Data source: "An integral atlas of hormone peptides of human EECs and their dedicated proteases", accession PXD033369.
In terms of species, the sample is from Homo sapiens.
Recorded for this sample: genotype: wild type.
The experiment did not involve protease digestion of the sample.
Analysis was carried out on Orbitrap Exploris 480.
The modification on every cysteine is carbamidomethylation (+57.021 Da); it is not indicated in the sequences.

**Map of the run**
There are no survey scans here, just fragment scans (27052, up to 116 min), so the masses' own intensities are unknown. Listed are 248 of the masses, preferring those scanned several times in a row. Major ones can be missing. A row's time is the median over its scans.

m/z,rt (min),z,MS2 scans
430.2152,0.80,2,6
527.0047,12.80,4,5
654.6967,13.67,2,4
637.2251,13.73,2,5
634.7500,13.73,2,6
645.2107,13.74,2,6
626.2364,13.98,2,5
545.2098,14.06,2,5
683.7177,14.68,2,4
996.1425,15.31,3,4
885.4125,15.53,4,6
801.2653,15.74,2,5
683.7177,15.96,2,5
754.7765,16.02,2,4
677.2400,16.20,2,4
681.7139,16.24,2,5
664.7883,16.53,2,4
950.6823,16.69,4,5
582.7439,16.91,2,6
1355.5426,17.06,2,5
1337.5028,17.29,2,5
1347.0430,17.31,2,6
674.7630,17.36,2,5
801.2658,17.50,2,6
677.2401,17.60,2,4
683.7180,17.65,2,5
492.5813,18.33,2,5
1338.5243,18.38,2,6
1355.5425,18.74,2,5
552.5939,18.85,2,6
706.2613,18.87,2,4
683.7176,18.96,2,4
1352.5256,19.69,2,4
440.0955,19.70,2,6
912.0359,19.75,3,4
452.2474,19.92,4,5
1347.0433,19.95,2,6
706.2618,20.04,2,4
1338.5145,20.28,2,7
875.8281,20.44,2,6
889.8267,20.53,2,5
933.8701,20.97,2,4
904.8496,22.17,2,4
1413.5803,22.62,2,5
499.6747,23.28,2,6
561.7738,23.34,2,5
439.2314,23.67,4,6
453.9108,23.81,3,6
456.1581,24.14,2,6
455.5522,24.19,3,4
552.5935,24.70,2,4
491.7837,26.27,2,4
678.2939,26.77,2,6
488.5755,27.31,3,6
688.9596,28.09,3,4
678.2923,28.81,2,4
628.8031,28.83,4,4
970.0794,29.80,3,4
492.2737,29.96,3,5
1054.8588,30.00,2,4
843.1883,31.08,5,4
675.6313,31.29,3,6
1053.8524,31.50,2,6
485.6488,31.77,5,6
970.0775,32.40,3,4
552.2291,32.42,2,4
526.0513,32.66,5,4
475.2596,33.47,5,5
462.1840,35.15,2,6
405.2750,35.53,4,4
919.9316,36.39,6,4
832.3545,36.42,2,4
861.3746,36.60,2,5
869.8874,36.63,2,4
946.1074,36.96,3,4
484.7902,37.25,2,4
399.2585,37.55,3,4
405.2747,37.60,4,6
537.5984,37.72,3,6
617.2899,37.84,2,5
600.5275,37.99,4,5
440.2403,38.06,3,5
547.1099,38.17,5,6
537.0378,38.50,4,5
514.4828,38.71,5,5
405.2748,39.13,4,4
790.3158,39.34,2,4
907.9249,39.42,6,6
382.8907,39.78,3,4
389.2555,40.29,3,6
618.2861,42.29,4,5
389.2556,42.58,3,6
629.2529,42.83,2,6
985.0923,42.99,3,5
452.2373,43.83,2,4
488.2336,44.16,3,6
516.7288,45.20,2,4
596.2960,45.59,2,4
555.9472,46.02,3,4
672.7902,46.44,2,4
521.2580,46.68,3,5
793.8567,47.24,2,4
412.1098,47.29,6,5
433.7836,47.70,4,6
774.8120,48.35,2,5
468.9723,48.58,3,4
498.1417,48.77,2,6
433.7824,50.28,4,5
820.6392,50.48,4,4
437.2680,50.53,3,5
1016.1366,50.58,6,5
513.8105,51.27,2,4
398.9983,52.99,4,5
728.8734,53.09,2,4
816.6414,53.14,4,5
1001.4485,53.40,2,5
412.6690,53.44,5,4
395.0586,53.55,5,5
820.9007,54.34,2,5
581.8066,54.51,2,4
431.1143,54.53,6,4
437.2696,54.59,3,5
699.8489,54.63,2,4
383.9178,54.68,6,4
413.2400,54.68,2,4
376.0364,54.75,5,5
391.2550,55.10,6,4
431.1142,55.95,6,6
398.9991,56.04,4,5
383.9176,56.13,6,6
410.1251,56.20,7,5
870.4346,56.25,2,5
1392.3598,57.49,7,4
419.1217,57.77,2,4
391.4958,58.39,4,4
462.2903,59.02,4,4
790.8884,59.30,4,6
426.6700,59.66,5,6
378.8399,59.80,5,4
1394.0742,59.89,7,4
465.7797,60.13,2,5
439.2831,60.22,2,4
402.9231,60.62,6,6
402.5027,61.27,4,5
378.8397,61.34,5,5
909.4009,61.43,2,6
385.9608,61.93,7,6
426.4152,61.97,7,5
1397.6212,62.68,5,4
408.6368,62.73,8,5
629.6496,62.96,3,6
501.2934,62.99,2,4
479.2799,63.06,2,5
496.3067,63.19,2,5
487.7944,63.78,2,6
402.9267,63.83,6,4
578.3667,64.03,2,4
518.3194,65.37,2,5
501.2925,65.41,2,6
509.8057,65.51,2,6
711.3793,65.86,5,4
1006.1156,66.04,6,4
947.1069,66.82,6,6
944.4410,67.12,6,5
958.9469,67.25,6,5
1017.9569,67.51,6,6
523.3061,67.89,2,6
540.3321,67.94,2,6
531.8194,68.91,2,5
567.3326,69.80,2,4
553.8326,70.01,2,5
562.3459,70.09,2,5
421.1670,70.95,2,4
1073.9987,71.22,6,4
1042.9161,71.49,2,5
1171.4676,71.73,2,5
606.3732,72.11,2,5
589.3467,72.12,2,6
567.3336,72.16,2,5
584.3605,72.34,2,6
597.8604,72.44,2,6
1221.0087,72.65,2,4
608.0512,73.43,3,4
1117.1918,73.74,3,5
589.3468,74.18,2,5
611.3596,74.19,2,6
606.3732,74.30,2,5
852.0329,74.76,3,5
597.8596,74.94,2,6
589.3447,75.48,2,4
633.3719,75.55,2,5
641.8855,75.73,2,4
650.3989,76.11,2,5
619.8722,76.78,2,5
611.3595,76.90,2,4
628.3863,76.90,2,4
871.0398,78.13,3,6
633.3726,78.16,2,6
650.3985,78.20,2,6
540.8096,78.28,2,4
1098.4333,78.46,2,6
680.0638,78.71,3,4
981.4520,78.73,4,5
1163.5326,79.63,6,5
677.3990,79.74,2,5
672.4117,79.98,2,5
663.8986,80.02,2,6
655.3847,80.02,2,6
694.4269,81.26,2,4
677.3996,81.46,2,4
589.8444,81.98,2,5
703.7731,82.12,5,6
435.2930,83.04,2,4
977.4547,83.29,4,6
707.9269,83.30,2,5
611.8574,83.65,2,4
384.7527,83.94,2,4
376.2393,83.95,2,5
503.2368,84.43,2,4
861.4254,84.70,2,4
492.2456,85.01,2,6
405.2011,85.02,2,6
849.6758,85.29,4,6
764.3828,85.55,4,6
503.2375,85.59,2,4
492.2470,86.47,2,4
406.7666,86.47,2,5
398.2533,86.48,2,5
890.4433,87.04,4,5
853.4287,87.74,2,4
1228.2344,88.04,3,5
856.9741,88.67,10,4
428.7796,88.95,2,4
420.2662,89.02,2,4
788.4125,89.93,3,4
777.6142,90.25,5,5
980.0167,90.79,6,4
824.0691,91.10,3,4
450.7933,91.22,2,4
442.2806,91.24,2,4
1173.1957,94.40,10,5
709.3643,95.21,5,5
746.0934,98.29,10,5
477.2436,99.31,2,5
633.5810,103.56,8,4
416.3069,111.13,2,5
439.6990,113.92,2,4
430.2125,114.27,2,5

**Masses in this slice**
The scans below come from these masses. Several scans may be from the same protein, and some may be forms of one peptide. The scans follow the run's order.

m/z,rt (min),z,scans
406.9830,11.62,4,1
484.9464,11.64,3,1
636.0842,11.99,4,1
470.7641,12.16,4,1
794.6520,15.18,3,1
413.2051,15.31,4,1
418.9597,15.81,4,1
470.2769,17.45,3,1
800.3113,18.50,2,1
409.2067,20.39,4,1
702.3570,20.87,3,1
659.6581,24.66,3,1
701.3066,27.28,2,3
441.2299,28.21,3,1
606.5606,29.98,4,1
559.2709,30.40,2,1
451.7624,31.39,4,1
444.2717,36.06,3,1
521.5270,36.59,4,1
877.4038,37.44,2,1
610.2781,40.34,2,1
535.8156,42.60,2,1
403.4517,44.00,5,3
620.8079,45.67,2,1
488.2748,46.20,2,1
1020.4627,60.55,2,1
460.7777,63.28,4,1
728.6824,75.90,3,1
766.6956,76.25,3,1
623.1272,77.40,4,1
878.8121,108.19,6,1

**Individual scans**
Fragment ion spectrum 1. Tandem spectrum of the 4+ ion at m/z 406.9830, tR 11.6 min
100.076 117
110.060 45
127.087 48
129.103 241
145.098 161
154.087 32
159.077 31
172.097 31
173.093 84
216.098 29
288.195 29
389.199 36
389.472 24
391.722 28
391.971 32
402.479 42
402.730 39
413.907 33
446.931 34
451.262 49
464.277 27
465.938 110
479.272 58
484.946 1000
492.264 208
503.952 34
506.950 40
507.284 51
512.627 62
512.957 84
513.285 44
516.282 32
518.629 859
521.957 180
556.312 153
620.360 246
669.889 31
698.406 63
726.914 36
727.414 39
Identified fragments: 492.264: y(8)^2+ | 556.312: y(9)^2+ | 620.360: y(10)^2+ | 413.907: y(10)^3+ | 669.889: y(11)^2+ | 446.931: y(11)^3+ | 698.406: y(12)^2+ | 465.938: y(12)^3+ | 726.914: y(13)^2+ | 484.946: y(13)^3+ | 518.629: y(14)^3+ | 173.093: b(2) | 451.262: b(12)^3+ | 159.077: y(2)-H2O | 145.098: a(2) | 402.479: parent-H2O^4+ | 402.730: parent-NH3^4+ | 216.098: TGG internal | 727.414: y(13)^2+ M+1
Ranked matches:
- ATGGVKKPHRYRPGT - 99%
Source protein: Histone H3.1 (H3C1, P68431) (or a close relative)

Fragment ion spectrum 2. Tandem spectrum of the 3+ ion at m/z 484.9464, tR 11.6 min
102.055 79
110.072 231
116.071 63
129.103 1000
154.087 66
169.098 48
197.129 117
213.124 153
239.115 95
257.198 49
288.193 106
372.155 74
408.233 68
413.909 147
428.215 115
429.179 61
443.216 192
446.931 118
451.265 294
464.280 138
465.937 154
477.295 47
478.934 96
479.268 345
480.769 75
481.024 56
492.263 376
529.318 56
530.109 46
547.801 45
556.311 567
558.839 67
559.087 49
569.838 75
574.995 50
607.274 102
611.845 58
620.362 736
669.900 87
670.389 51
Relative to scan 1, this peptide measures about 172.09 Da lighter. Shared peaks include that scan's y(8)^2+, y(9)^2+, y(10)^2+, y(10)^3+, y(11)^2+, y(11)^3+ and y(12)^3+.
Identified fragments: 492.263: y(8)^2+ | 556.311: y(9)^2+ | 620.362: y(10)^2+ | 413.909: y(10)^3+ | 669.900: y(11)^2+ | 446.931: y(11)^3+ | 465.937: y(12)^3+ | 102.055: y(1)-H2O | 547.801: y(9)-NH3^2+ | 611.845: y(10)-NH3^2+ | 478.934: parent-H2O^3+ | 479.268: parent-NH3^3+ | 257.198: KK internal | 110.072: H immonium
Ranked matches:
- GGVKKPHRYRPGT - 90%
Source protein: Histone H3.1 (H3C1, P68431) (or a close relative)

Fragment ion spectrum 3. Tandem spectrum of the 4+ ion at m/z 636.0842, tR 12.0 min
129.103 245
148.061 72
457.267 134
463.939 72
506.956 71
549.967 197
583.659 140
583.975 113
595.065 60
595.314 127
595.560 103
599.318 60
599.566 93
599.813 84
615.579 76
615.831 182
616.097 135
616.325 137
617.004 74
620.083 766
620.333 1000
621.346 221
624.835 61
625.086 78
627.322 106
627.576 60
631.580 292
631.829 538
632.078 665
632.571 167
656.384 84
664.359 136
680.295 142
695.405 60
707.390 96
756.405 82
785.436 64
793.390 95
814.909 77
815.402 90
Identified fragments: 148.061: y(1) | 680.295: y(5) | 793.390: y(6) | 814.909: y(13)^2+ | 656.384: b(6) | 785.436: b(7) | 457.267: b(8)^2+ | 695.405: b(12)^2+ | 463.939: b(12)^3+ | 506.956: b(13)^3+ | 549.967: b(14)^3+ | 621.346: b(16)^3+ | 664.359: b(17)^3+ | 620.083: parent-CH4SO^4+ | 631.580: parent-H2O^4+ | 631.829: parent-NH3^4+ | 620.333: parent-CH4SO^4+ M+1 | 632.078: parent-NH3^4+ M+1
Ranked matches:
- SRQVGKEKGKYKEETIEKM(ox)QE - 99%
Source protein: Large ribosomal subunit protein uL24 (RPL26, P61254)

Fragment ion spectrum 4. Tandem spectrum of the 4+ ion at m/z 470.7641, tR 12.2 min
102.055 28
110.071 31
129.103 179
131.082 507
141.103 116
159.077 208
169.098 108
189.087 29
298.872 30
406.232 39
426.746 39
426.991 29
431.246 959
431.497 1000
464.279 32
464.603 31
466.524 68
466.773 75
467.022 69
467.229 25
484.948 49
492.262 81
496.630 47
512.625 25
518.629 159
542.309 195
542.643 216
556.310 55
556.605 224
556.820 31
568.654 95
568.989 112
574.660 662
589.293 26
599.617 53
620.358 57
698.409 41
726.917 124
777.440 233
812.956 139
Compared with scan 1, this peptide measures about 255.12 Da heavier. Recurring here: that scan's y(8)^2+, y(9)^2+, y(10)^2+, y(12)^2+, y(13)^2+, y(13)^3+ and y(14)^3+.
Identified fragments: 492.262: y(8)^2+ | 556.310: y(9)^2+ | 620.358: y(10)^2+ | 698.409: y(12)^2+ | 726.917: y(13)^2+ | 484.948: y(13)^3+ | 777.440: y(14)^2+ | 518.629: y(14)^3+ | 812.956: y(15)^2+ | 542.309: y(15)^3+ | 574.660: y(16)^3+ | 431.246: y(16)^4+ | 159.077: b(2) | 568.654: b(16)^3+ | 102.055: y(1)-H2O | 467.229: b(6)-H2O | 131.082: a(2) | 141.103: AP-CO internal | 169.098: AP internal | 110.071: H immonium | 431.497: y(16)^4+ M+1 | 542.643: y(15)^3+ M+1 | 568.989: b(16)^3+ M+1
Ranked matches:
- SAPATGGVKKPHRYRPGT - 99%
Source protein: Histone H3.1 (H3C1, P68431) (or a close relative)

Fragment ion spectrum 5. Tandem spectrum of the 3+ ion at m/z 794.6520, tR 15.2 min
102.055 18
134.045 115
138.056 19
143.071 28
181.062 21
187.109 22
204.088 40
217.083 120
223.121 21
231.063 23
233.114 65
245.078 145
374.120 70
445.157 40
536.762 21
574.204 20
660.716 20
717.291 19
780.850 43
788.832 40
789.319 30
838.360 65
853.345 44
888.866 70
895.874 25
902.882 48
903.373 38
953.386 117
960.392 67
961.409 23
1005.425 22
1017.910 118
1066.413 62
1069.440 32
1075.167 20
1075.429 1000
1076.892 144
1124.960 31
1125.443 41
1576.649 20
Identified fragments: 134.045: y(1) | 233.114: y(2) | 1069.440: y(20)^2+ | 245.078: b(2) | 374.120: b(3) | 445.157: b(4) | 574.204: b(5) | 780.850: b(15)^2+ | 838.360: b(16)^2+ | 902.882: b(17)^2+ | 960.392: b(18)^2+ | 1017.910: b(19)^2+ | 1075.429: b(20)^2+ | 1124.960: b(21)^2+ | 895.874: y(17)-H2O^2+ | 1125.443: y(21)-NH3^2+ | 1066.413: b(20)-H2O^2+ | 217.083: a(2) | 231.063: DD internal | 102.055: E immonium
Ranked matches:
- DEEAESATGKRAAEDDEDDDVD - 99%
Source protein: Prothymosin alpha (PTMA, P06454)

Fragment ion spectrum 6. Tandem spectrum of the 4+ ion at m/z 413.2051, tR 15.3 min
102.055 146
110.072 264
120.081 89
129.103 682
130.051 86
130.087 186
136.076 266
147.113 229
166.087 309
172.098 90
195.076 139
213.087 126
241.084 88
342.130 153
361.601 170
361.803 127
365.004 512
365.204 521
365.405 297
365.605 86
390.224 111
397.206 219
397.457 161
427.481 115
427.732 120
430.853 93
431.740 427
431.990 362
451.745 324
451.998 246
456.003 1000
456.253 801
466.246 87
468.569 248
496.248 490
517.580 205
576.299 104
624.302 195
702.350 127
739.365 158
Identified fragments: 147.113: y(1) | 576.299: y(5) | 739.365: y(6) | 624.302: y(10)^2+ | 702.350: y(12)^2+ | 468.569: y(12)^3+ | 517.580: y(13)^3+ | 129.103: y(1)-H2O | 130.087: y(1)-NH3 | 397.206: parent-CH4SO^4+ | 102.055: E immonium | 110.072: H immonium | 136.076: Y immonium | 397.457: parent-CH4SO^4+ M+1
Ranked matches:
- VM(ox)GVNHEKYDNSLK - 90%
Source protein: Glyceraldehyde-3-phosphate dehydrogenase (GAPDH, P04406)

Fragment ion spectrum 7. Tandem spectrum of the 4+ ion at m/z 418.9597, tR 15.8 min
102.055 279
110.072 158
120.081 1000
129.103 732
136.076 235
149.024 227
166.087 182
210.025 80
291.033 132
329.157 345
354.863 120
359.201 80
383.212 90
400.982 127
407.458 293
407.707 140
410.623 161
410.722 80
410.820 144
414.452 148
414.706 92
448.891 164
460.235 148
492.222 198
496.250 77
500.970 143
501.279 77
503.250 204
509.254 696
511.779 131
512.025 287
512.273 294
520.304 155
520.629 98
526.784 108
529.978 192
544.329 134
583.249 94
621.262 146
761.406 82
Identified fragments: 166.087: y(1) | 583.249: y(4) | 526.784: y(8)^2+ | 448.891: y(10)^3+ | 329.157: b(3) | 492.222: b(4) | 621.262: b(5) | 496.250: b(8)^2+ | 460.235: b(11)^3+ | 503.250: b(12)^3+ | 414.452: parent-H2O^4+ | 414.706: parent-NH3^4+ | 102.055: E immonium | 120.081: F immonium | 136.076: Y immonium
Ranked matches:
- GRDYEKNKVCKEF - 99%
Source protein: Vitamin D-binding protein (GC, P02774)

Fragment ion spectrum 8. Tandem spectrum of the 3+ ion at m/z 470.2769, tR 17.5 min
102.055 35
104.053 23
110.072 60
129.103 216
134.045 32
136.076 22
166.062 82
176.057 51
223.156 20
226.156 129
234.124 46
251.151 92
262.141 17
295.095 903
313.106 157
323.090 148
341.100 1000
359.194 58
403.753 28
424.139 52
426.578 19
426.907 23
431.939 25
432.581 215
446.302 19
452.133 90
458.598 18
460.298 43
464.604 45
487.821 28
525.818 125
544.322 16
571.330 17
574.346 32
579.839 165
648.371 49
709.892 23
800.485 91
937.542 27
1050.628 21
Identified fragments: 134.045: y(1) | 262.141: y(2) | 359.194: y(3) | 544.322: y(9)^2+ | 579.839: y(10)^2+ | 648.371: y(11)^2+ | 432.581: y(11)^3+ | 251.151: b(2) | 403.753: b(7)^2+ | 460.298: b(8)^2+ | 1050.628: b(9) | 525.818: b(9)^2+ | 574.346: b(10)^2+ | 571.330: y(10)-NH3^2+ | 223.156: a(2) | 464.604: parent-NH3^3+ | 104.053: M immonium | 110.072: H immonium
Ranked matches:
- IHAKRVTIMPKD - 99%
Source protein: Histone H3.1 (H3C1, P68431) (or a close relative)

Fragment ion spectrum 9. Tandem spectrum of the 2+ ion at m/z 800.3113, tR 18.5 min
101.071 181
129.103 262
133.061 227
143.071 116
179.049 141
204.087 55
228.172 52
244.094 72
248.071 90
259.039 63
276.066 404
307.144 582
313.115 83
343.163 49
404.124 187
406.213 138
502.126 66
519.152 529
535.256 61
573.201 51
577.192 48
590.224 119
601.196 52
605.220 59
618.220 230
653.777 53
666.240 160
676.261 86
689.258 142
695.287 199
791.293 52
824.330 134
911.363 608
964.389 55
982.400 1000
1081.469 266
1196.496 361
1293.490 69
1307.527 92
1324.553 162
Identified fragments: 179.049: y(1) | 307.144: y(2) | 406.213: y(3) | 535.256: y(4) | 695.287: y(5) | 824.330: y(6) | 911.363: y(7) | 982.400: y(8) | 1081.469: y(9) | 1196.496: y(10) | 1324.553: y(11) | 276.066: b(2) | 404.124: b(3) | 519.152: b(4) | 618.220: b(5) | 689.258: b(6) | 964.389: y(8)-H2O | 1307.527: y(11)-NH3 | 653.777: y(11)-H2O^2+ | 502.126: b(4)-NH3 | 601.196: b(5)-NH3 | 248.071: a(2) | 590.224: a(5) | 228.172: VK internal | 244.094: QD internal | 343.163: QDV internal | 101.071: Q immonium
Ranked matches:
- DCQDVASECEVKC - 99%
Source protein: Thioredoxin (TXN, P10599)

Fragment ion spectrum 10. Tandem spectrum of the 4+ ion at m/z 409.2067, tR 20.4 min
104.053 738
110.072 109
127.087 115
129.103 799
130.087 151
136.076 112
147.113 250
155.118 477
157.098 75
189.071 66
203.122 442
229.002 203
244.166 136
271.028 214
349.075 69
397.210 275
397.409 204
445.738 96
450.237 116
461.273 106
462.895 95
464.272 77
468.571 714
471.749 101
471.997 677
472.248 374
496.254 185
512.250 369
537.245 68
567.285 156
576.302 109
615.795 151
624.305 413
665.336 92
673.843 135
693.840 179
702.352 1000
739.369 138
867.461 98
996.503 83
Compared with scan 6, the neutral mass is about 15.99 Da lighter. Recurring here: that scan's y(1), y(5), y(6), y(10)^2+, y(12)^2+ and y(12)^3+. Moved by the same mass, divided by the ion's charge: scan 6's y(13)^3+ to 512.250.
Identified fragments: 147.113: y(1) | 461.273: y(4) | 576.302: y(5) | 739.369: y(6) | 867.461: y(7) | 996.503: y(8) | 567.285: y(9)^2+ | 624.305: y(10)^2+ | 673.843: y(11)^2+ | 702.352: y(12)^2+ | 468.571: y(12)^3+ | 512.250: y(13)^3+ | 129.103: y(1)-H2O | 130.087: y(1)-NH3 | 615.795: y(10)-NH3^2+ | 693.840: y(12)-NH3^2+ | 203.122: a(2) | 157.098: GV internal | 189.071: MG internal | 104.053: M immonium | 110.072: H immonium | 136.076: Y immonium
Ranked matches:
- VMGVNHEKYDNSLK - 99%
Source protein: Glyceraldehyde-3-phosphate dehydrogenase (GAPDH, P04406)

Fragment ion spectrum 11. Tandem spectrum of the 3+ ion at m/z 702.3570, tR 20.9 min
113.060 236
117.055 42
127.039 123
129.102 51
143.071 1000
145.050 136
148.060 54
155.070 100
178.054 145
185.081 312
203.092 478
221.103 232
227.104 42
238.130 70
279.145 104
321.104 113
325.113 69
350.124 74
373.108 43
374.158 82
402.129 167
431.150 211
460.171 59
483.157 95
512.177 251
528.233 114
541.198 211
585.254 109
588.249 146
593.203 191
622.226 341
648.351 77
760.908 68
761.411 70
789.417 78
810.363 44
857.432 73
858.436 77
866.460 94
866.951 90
Identified fragments: 148.060: y(1) | 374.158: y(3) | 528.233: y(5) | 585.254: y(6) | 810.363: y(8) | 857.432: b(8) | 648.351: b(12)^2+ | 760.908: b(14)^2+ | 789.417: b(15)^2+ | 866.460: b(17)^2+ | 761.411: b(14)^2+ M+1 | 858.436: b(8) M+1
Ranked matches:
- KVIQGCGNPKVNPQGPGPEE - 90%
Source protein: Glypican-1 (GPC1, P35052)

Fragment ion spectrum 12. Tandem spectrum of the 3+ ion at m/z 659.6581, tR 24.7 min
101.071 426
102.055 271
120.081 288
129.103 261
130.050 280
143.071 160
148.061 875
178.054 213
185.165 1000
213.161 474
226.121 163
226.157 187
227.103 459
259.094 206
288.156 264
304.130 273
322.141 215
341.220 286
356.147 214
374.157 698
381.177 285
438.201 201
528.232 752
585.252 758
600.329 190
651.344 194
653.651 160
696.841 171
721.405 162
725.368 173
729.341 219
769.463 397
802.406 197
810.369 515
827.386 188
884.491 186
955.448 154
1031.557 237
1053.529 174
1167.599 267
Relative to scan 11, this peptide measures about 128.10 Da lighter. Recurring here: that scan's y(1), y(3), y(5), y(6) and y(8). Shifted by that mass, divided by the ion's charge: that scan's b(8) to 729.341 (b(7) here), b(15)^2+ to 725.368 (b(14)^2+ here), b(17)^2+ to 802.406 (b(16)^2+ here).
Identified fragments: 148.061: y(1) | 374.157: y(3) | 528.232: y(5) | 585.252: y(6) | 810.369: y(8) | 213.161: b(2) | 341.220: b(3) | 729.341: b(7) | 1167.599: b(11) | 725.368: b(14)^2+ | 802.406: b(16)^2+ | 130.050: y(1)-H2O | 259.094: y(2)-H2O | 356.147: y(3)-H2O | 185.165: a(2) | 653.651: parent-H2O^3+ | 226.121: PQ internal | 226.157: PK internal | 227.103: PE internal | 381.177: PGPE internal | 101.071: Q immonium | 102.055: E immonium
Ranked matches:
- VIQGCGNPKVNPQGPGPEE - 90%
Source protein: Glypican-1 (GPC1, P35052)

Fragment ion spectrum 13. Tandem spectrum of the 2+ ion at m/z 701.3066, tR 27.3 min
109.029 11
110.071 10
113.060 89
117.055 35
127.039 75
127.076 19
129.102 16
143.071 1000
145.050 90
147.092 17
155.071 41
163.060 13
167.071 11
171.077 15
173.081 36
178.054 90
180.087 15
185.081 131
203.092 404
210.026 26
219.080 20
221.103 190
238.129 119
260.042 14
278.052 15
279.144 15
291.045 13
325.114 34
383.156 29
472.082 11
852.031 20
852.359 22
Identified fragments: no ion series assigned
Ranked matches: no confident match

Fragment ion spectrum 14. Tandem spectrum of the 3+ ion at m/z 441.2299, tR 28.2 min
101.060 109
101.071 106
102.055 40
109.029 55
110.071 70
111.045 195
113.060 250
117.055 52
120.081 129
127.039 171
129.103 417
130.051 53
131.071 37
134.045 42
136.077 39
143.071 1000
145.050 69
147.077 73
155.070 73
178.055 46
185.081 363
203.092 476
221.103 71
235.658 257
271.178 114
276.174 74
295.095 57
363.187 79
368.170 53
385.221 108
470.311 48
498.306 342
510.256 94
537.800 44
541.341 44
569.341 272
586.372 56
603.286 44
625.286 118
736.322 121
Identified fragments: 134.045: y(1) | 363.187: y(3) | 510.256: y(4) | 625.286: y(5) | 385.221: b(3) | 498.306: b(4) | 569.341: b(5) | 736.322: y(6)-NH3 | 368.170: y(6)-H2O^2+ | 470.311: a(4) | 101.071: Q immonium | 102.055: E immonium | 120.081: F immonium
Ranked matches:
- VREIAQDFKTD - 99%
Source protein: Histone H3.1 (H3C1, P68431) (or a close relative)

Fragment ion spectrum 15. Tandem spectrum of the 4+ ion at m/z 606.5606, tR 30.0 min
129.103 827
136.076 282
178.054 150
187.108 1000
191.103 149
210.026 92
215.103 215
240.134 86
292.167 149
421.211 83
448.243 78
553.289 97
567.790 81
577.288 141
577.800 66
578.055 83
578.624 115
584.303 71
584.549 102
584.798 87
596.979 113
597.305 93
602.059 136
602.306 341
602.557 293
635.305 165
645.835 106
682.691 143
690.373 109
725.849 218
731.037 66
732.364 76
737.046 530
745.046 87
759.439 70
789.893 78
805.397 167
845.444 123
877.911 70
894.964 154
Identified fragments: 191.103: y(2) | 448.243: y(4) | 577.288: y(5) | 690.373: y(6) | 805.397: y(7) | 567.790: y(10)^2+ | 645.835: y(12)^2+ | 725.849: y(13)^2+ | 789.893: y(14)^2+ | 894.964: y(16)^2+ | 596.979: y(16)^3+ | 682.691: y(18)^3+ | 737.046: y(19)^3+ | 577.800: y(20)^4+ | 215.103: b(2) | 635.305: b(5) | 732.364: b(6) | 845.444: b(7) | 578.624: b(15)^3+ | 745.046: b(19)^3+ | 187.108: a(2) | 602.059: parent-H2O^4+ | 602.306: parent-NH3^4+ | 292.167: YK internal | 421.211: YKE internal | 136.076: Y immonium | 578.055: y(20)^4+ M+1 | 602.557: parent-NH3^4+ M+1
Ranked matches:
- DVYKEPLKCGVSNKDIEKETA - 99%
Source protein: Disintegrin and metalloproteinase domain-containing protein 9 (ADAM9, Q13443)

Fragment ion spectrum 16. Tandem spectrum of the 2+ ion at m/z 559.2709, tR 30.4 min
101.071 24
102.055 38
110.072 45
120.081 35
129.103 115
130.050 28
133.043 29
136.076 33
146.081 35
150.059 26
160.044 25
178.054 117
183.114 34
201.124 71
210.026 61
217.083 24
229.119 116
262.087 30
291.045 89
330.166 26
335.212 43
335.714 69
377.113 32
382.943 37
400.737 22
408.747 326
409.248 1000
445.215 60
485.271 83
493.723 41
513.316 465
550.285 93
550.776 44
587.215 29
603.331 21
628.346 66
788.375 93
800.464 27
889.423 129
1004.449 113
Identified fragments: 513.316: y(4) | 628.346: y(5) | 788.375: y(6) | 889.423: y(7) | 445.215: y(7)^2+ | 1004.449: y(8) | 229.119: b(2) | 330.166: b(3) | 493.723: b(8)^2+ | 587.215: b(5)-H2O | 201.124: a(2) | 377.113: DTC internal | 101.071: Q immonium | 133.043: C(cam) immonium
Ranked matches:
- LDTCDPRQL - 99%
Source protein: Mesothelin (MSLN, Q13421)

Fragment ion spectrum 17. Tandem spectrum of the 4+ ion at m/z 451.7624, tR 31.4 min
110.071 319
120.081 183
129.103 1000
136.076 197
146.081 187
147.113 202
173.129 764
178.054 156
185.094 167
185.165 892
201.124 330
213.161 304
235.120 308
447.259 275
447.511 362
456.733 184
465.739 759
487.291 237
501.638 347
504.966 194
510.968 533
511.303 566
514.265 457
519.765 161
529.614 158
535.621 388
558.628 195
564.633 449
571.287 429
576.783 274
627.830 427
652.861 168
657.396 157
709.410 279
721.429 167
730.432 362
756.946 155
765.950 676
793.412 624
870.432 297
Identified fragments: 730.432: b(15)^2+ | 487.291: b(15)^3+ | 765.950: b(16)^2+ | 510.968: b(16)^3+ | 721.429: b(15)-H2O^2+ | 756.946: b(16)-H2O^2+ | 447.259: parent-H2O^4+ | 447.511: parent-NH3^4+ | 110.071: H immonium | 511.303: b(16)^3+ M+1
Ranked matches:
- AGAHLQGGAKRVIISAPSA - 60%
Source protein: Glyceraldehyde-3-phosphate dehydrogenase (GAPDH, P04406), if the peptide is right

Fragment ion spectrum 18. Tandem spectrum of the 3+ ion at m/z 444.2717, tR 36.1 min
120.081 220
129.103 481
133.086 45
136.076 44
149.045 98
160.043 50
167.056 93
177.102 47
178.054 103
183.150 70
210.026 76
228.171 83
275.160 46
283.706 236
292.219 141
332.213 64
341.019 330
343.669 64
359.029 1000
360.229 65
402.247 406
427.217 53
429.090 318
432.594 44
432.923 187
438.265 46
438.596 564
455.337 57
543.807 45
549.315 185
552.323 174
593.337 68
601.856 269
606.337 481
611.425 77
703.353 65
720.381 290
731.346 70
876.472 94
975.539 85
Identified fragments: 402.247: y(4) | 549.315: y(5) | 275.160: y(5)^2+ | 606.337: y(6) | 720.381: y(7) | 876.472: y(9) | 975.539: y(10) | 552.323: y(11)^2+ | 601.856: y(12)^2+ | 228.171: b(2) | 455.337: b(4) | 611.425: b(6) | 703.353: y(7)-NH3 | 543.807: y(11)-NH3^2+ | 593.337: y(12)-NH3^2+ | 438.265: parent-H2O^3+ | 438.596: parent-NH3^3+ | 120.081: F immonium
Ranked matches:
- KVKVGVNGFGRIG - 99%
Source protein: Glyceraldehyde-3-phosphate dehydrogenase (GAPDH, P04406)

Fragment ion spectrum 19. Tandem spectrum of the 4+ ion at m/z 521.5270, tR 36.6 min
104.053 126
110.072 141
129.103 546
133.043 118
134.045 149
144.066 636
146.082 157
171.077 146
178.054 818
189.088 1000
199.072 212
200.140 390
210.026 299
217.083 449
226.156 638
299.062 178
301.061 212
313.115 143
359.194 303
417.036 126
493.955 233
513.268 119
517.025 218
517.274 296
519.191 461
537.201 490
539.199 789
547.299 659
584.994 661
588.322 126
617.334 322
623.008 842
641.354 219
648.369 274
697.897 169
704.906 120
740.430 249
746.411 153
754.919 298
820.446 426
Against scan 8, this peptide measures about 674.27 Da heavier. Shared peaks include scan 8's y(1), y(3) and y(11)^2+.
Identified fragments: 134.045: y(1) | 359.194: y(3) | 648.369: y(11)^2+ | 704.906: y(12)^2+ | 740.430: y(13)^2+ | 493.955: y(13)^3+ | 820.446: y(14)^2+ | 547.299: y(14)^3+ | 584.994: y(15)^3+ | 623.008: y(16)^3+ | 217.083: b(2) | 199.072: b(2)-H2O | 313.115: b(3)-H2O | 189.088: a(2) | 517.025: parent-H2O^4+ | 517.274: parent-NH3^4+ | 200.140: AK internal | 226.156: PK internal | 104.053: M immonium | 110.072: H immonium | 133.043: C(cam) immonium
Ranked matches:
- DTNLCAIHAKRVTIMPKD - 90%
Source protein: Histone H3.1 (H3C1, P68431) (or a close relative)

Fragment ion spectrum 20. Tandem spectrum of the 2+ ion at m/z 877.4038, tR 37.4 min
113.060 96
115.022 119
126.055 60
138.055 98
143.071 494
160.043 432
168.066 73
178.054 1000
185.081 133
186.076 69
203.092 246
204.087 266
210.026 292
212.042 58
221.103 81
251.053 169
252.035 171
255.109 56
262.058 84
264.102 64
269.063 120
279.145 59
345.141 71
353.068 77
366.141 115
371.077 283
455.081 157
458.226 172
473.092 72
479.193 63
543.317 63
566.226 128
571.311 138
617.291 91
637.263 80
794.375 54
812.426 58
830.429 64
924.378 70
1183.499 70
Identified fragments: 264.102: y(2) | 479.193: y(5) | 566.226: y(6) | 637.263: y(7) | 924.378: y(10) | 1183.499: y(13) | 458.226: b(4) | 571.311: b(5) | 830.429: b(8) | 812.426: b(8)-H2O | 543.317: a(5)
Ranked matches:
- LSEQISTAGTEASGTGNM - 90%
Source protein: Glycogen phosphorylase, liver form (PYGL, P06737) (or a close relative)

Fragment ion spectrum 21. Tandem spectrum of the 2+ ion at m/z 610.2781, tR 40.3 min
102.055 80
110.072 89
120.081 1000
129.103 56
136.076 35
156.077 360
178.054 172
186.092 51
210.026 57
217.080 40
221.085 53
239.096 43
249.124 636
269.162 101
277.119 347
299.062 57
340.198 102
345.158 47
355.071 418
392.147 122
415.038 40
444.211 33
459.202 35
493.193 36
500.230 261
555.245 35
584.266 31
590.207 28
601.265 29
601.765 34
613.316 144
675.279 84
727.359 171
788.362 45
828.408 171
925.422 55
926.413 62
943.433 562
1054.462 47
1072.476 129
Identified fragments: 156.077: y(1) | 269.162: y(2) | 340.198: y(3) | 500.230: y(4) | 613.316: y(5) | 727.359: y(6) | 828.408: y(7) | 943.433: y(8) | 1072.476: y(9) | 277.119: b(2) | 392.147: b(3) | 493.193: b(4) | 925.422: y(8)-H2O | 926.413: y(8)-NH3 | 1054.462: y(9)-H2O | 590.207: b(5)-NH3 | 249.124: a(2) | 601.265: parent-H2O^2+ | 601.765: parent-NH3^2+ | 217.080: DT internal | 345.158: LCA internal | 444.211: DTNL internal | 459.202: NLCA internal | 102.055: E immonium | 110.072: H immonium | 120.081: F immonium
Ranked matches:
- FEDTNLCAIH - 99%
Source protein: Histone H3.1 (H3C1, P68431) (or a close relative)

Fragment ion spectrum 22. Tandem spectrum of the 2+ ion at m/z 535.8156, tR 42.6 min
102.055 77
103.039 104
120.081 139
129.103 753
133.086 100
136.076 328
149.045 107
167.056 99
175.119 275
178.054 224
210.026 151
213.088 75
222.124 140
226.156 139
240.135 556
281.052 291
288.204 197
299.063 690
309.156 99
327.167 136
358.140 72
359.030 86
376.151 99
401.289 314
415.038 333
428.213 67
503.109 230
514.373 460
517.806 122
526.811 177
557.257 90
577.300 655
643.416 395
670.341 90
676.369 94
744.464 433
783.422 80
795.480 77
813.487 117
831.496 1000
Identified fragments: 175.119: y(1) | 288.204: y(2) | 401.289: y(3) | 514.373: y(4) | 643.416: y(5) | 744.464: y(6) | 831.496: y(7) | 240.135: b(2) | 327.167: b(3) | 428.213: b(4) | 557.257: b(5) | 670.341: b(6) | 783.422: b(7) | 813.487: y(7)-H2O | 222.124: b(2)-H2O | 309.156: b(3)-H2O | 526.811: parent-H2O^2+ | 102.055: E immonium
Ranked matches:
- (pyro)-QKSTELLIR - 99%
Source protein: Histone H3.1 (H3C1, P68431) (or a close relative)

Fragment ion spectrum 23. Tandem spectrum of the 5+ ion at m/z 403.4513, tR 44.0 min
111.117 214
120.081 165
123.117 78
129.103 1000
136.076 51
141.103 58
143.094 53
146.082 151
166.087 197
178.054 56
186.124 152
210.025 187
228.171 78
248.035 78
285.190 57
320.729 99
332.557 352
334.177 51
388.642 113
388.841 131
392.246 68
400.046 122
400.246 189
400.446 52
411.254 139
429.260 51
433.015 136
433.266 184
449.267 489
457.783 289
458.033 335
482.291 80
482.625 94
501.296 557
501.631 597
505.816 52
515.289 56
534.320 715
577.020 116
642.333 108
Identified fragments: 392.246: y(10)^3+ | 411.254: y(11)^3+ | 449.267: y(12)^3+ | 482.291: y(13)^3+ | 501.296: y(14)^3+ | 534.320: y(15)^3+ | 577.020: y(16)^3+ | 186.124: b(2) | 285.190: b(3) | 505.816: y(9)-NH3^2+ | 400.046: parent-NH3^5+ | 120.081: F immonium | 400.246: parent-NH3^5+ M+1 | 400.446: parent-NH3^5+ M+2 | 482.625: y(13)^3+ M+1 | 501.631: y(14)^3+ M+1
Ranked matches:
- GKVKVGVNGFGRIGRLVTR - 90%
Source protein: Glyceraldehyde-3-phosphate dehydrogenase (GAPDH, P04406)

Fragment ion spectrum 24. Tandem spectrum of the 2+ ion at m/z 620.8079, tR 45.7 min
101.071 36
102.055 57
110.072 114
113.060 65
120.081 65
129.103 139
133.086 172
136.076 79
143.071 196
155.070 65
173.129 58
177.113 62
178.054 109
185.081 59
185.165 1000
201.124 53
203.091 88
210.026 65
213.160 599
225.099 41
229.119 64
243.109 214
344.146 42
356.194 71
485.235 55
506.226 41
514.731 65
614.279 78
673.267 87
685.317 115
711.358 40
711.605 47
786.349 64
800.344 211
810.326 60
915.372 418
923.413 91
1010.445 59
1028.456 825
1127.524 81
Identified fragments: 243.109: y(2) | 356.194: y(3) | 485.235: y(4) | 614.279: y(5) | 685.317: y(6) | 800.344: y(7) | 915.372: y(8) | 1028.456: y(9) | 514.731: y(9)^2+ | 1127.524: y(10) | 213.160: b(2) | 225.099: y(2)-H2O | 1010.445: y(9)-H2O | 185.165: a(2) | 201.124: LD-CO internal | 229.119: LD internal | 344.146: LDD internal | 102.055: E immonium | 110.072: H immonium
Ranked matches:
- LVLDDAEEIHS - 99%
Source protein: Small nuclear ribonucleoprotein E (SNRPE, P62304)

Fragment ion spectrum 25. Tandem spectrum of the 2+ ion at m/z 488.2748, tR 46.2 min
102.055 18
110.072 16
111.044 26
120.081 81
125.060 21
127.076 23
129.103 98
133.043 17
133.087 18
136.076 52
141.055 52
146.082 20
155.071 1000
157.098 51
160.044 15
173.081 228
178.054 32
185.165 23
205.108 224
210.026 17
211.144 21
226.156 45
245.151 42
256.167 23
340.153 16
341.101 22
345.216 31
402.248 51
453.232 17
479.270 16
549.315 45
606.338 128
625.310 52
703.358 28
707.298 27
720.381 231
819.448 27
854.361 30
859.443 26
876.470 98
Compared with scan 18, this peptide measures about 355.26 Da lighter. Shared peaks include scan 18's y(4), y(5), y(6), y(7) and y(9). Shifted by that mass: scan 18's b(6) to 256.167 (b(3) here).
Identified fragments: 402.248: y(4) | 549.315: y(5) | 606.338: y(6) | 720.381: y(7) | 819.448: y(8) | 876.470: y(9) | 157.098: b(2) | 256.167: b(3) | 703.358: y(7)-NH3 | 859.443: y(9)-NH3 | 129.103: a(2) | 479.270: parent-H2O^2+ | 120.081: F immonium
Ranked matches:
- VGVNGFGRIG - 99%
Source protein: Glyceraldehyde-3-phosphate dehydrogenase (GAPDH, P04406)

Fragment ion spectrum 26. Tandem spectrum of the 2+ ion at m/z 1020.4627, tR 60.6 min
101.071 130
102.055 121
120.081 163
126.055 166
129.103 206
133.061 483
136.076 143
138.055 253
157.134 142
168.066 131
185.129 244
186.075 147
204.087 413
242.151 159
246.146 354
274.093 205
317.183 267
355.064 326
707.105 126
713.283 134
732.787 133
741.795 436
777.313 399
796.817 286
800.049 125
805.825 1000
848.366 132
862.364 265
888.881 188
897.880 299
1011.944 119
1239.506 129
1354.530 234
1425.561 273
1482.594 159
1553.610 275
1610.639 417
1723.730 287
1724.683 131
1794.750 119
Identified fragments: 133.061: y(1) | 246.146: y(2) | 317.183: y(3) | 1239.506: b(11) | 1354.530: b(12) | 1425.561: b(13) | 713.283: b(13)^2+ | 1482.594: b(14) | 741.795: b(14)^2+ | 1553.610: b(15) | 777.313: b(15)^2+ | 1610.639: b(16) | 805.825: b(16)^2+ | 1723.730: b(17) | 862.364: b(17)^2+ | 1794.750: b(18) | 897.880: b(18)^2+ | 732.787: b(14)-H2O^2+ | 796.817: b(16)-H2O^2+ | 888.881: b(18)-H2O^2+ | 1011.944: parent-NH3^2+ | 157.134: IA-CO internal | 185.129: IA internal | 242.151: AGI internal | 120.081: F immonium
Ranked matches:
- DFNSDTHSSTFDAGAGIALN - 90%
Source protein: Glyceraldehyde-3-phosphate dehydrogenase (GAPDH, P04406)

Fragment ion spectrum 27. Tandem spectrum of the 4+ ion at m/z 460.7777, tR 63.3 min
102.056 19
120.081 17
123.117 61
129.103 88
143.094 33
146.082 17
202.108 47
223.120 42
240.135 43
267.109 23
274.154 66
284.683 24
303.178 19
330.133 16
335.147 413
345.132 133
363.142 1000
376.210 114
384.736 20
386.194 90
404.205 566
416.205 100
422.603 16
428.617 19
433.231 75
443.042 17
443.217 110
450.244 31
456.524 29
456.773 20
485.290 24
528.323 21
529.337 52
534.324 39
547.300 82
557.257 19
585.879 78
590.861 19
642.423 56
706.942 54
Identified fragments: 303.178: y(2) | 450.244: y(3) | 547.300: y(4) | 274.154: y(4)^2+ | 529.337: y(8)^2+ | 585.879: y(9)^2+ | 642.423: y(10)^2+ | 428.617: y(10)^3+ | 706.942: y(11)^2+ | 534.324: y(13)^3+ | 240.135: b(2) | 557.257: b(5) | 590.861: b(10)^2+ | 456.524: parent-NH3^4+ | 102.056: E immonium | 120.081: F immonium | 456.773: parent-NH3^4+ M+1
Ranked matches:
- (pyro)-QKSTELLIRKLPFQR - 99%
Source protein: Histone H3.1 (H3C1, P68431) (or a close relative)

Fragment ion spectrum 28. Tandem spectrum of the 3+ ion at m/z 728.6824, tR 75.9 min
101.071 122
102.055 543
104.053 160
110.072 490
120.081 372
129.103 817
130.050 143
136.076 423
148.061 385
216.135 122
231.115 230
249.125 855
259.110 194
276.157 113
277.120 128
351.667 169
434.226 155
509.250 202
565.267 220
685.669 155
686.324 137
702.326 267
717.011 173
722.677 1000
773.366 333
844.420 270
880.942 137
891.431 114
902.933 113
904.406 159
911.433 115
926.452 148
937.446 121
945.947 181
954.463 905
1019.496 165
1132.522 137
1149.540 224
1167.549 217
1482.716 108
Identified fragments: 148.061: y(1) | 276.157: y(2) | 434.226: y(4) | 565.267: y(5) | 702.326: y(6) | 351.667: y(6)^2+ | 773.366: y(7) | 904.406: y(8) | 509.250: y(9)^2+ | 1132.522: y(10) | 844.420: y(15)^2+ | 954.463: y(17)^2+ | 685.669: y(18)^3+ | 277.120: b(2) | 1167.549: b(10) | 1482.716: b(13) | 911.433: b(16)^2+ | 130.050: y(1)-H2O | 259.110: b(2)-H2O | 1149.540: b(10)-H2O | 945.947: b(17)-H2O^2+ | 102.055: a(1) | 249.125: a(2) | 722.677: parent-H2O^3+ | 216.135: SK internal | 104.053: M immonium | 110.072: H immonium | 120.081: F immonium | 136.076: Y immonium
Ranked matches:
- EFGYSNRVVDLMAHMASKE - 99%
Source protein: Glyceraldehyde-3-phosphate dehydrogenase (GAPDH, P04406)

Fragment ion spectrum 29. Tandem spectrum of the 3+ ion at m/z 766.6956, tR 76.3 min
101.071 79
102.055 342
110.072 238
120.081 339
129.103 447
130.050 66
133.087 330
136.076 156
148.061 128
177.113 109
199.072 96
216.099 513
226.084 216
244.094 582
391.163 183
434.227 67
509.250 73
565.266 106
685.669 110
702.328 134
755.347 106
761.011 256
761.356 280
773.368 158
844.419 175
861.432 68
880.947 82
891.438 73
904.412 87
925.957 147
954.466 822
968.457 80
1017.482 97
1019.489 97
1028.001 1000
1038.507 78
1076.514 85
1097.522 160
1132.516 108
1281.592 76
Compared with scan 28, the neutral mass is about 114.04 Da heavier. Shared peaks include scan 28's y(6), y(7), y(8), y(9)^2+, y(10), y(15)^2+, y(17)^2+ and y(18)^3+. Shifted by that mass, divided by the ion's charge: scan 28's b(2) to 391.163 (b(3) here), b(10) to 1281.592 (b(11) here), b(16)^2+ to 968.457 (b(17)^2+ here).
Identified fragments: 148.061: y(1) | 434.227: y(4) | 565.266: y(5) | 702.328: y(6) | 773.368: y(7) | 904.412: y(8) | 1017.482: y(9) | 509.250: y(9)^2+ | 1132.516: y(10) | 844.419: y(15)^2+ | 925.957: y(16)^2+ | 954.466: y(17)^2+ | 1028.001: y(18)^2+ | 685.669: y(18)^3+ | 244.094: b(2) | 391.163: b(3) | 1281.592: b(11) | 968.457: b(17)^2+ | 130.050: y(1)-H2O | 755.347: y(7)-H2O | 1019.489: y(18)-NH3^2+ | 226.084: b(2)-H2O | 216.099: a(2) | 761.011: parent-NH3^3+ | 102.055: E immonium | 110.072: H immonium | 120.081: F immonium | 136.076: Y immonium
Ranked matches:
- NEFGYSNRVVDLMAHMASKE - 99%
Source protein: Glyceraldehyde-3-phosphate dehydrogenase (GAPDH, P04406)

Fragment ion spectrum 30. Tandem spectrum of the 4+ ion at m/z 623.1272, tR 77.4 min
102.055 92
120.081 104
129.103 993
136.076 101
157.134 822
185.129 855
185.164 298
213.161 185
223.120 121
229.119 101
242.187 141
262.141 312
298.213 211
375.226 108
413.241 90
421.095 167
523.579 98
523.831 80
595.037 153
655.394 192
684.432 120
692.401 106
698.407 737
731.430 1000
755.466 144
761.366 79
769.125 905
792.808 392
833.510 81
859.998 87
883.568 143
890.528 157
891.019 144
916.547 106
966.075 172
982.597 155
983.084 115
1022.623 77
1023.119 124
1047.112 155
Identified fragments: 262.141: y(2) | 375.226: y(3) | 684.432: y(6) | 755.466: y(7) | 883.568: y(8) | 833.510: y(16)^2+ | 890.528: y(17)^2+ | 982.597: y(19)^2+ | 655.394: y(19)^3+ | 1047.112: y(20)^2+ | 698.407: y(20)^3+ | 731.430: y(21)^3+ | 769.125: y(22)^3+ | 792.808: y(23)^3+ | 185.129: b(2) | 298.213: b(3) | 157.134: a(2) | 185.164: IV-CO internal | 213.161: IV internal | 229.119: VE internal | 242.187: LK internal | 413.241: AIVE internal | 102.055: E immonium
Ranked matches:
- LAIVEALNGKEVAAQVKAPLVLKD - 99%
Source protein: Parkinson disease protein 7 (PARK7, Q99497)

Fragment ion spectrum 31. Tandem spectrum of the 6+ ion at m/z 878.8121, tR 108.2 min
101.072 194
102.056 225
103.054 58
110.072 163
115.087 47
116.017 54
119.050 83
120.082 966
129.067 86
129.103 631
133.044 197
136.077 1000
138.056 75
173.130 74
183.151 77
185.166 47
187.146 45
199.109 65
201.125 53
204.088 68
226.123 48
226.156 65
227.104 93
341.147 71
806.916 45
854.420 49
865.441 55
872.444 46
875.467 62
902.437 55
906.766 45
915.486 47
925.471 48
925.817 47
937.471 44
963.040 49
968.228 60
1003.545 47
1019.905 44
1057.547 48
Identified fragments: no ion series assigned
Ranked matches: unidentified

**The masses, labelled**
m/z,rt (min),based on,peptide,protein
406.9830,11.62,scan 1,ATGGVKKPHRYRPGT,H3C1 (or a close relative)
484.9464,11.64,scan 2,GGVKKPHRYRPGT,H3C1 (or a close relative)
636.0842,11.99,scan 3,SRQVGKEKGKYKEETIEKM(ox)QE,RPL26
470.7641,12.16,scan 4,SAPATGGVKKPHRYRPGT,H3C1 (or a close relative)
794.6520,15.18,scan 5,DEEAESATGKRAAEDDEDDDVD,PTMA
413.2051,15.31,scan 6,VM(ox)GVNHEKYDNSLK,GAPDH
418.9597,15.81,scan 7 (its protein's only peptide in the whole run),GRDYEKNKVCKEF,GC (rests on one peptide)
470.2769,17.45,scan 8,IHAKRVTIMPKD,H3C1 (or a close relative)
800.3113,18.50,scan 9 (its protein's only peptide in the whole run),DCQDVASECEVKC,TXN (rests on one peptide)
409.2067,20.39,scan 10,VMGVNHEKYDNSLK,GAPDH
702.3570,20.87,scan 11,KVIQGCGNPKVNPQGPGPEE,GPC1
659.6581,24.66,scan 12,VIQGCGNPKVNPQGPGPEE,GPC1
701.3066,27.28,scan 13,unknown,-
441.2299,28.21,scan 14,VREIAQDFKTD,H3C1 (or a close relative)
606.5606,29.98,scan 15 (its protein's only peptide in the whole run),DVYKEPLKCGVSNKDIEKETA,ADAM9 (rests on one peptide)
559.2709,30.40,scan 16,LDTCDPRQL,MSLN
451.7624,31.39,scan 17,AGAHLQGGAKRVIISAPSA (uncertain),"GAPDH, if the peptide is right"
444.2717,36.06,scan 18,KVKVGVNGFGRIG,GAPDH
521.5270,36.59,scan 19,DTNLCAIHAKRVTIMPKD,H3C1 (or a close relative)
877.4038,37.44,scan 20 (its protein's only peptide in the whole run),LSEQISTAGTEASGTGNM,PYGL (or a close relative) (rests on one peptide)
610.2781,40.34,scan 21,FEDTNLCAIH,H3C1 (or a close relative)
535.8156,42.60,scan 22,(pyro)-QKSTELLIR,H3C1 (or a close relative)
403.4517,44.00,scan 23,GKVKVGVNGFGRIGRLVTR,GAPDH
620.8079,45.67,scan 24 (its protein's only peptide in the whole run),LVLDDAEEIHS,SNRPE (rests on one peptide)
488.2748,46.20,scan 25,VGVNGFGRIG,GAPDH
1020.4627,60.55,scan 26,DFNSDTHSSTFDAGAGIALN,GAPDH
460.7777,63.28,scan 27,(pyro)-QKSTELLIRKLPFQR,H3C1 (or a close relative)
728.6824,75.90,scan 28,EFGYSNRVVDLMAHMASKE,GAPDH
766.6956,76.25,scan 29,NEFGYSNRVVDLMAHMASKE,GAPDH
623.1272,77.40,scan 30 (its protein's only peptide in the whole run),LAIVEALNGKEVAAQVKAPLVLKD,PARK7 (rests on one peptide)
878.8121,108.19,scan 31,unknown,-

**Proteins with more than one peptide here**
- Scans 1, 2, 4, 8, 14, 19, 21, 22 and 27: 9 peptides of Histone H3.1 (H3C1, P68431). These scans cover residues 29-46, 56-70, 72-82 and 105-124 of its 136 residues. Each could also come from a close relative.
- Scans 6, 10, 18, 23, 25, 26, 28 and 29: 7 peptides of Glyceraldehyde-3-phosphate dehydrogenase (GAPDH, P04406). These scans cover residues 2-20, 132-145, 285-304 and 316-335 of its 335 residues. Scan 17 may belong here too.
- Scans 11 and 12: 2 peptides of Glypican-1 (GPC1, P35052). These scans cover residues 338-357 of its 558 residues.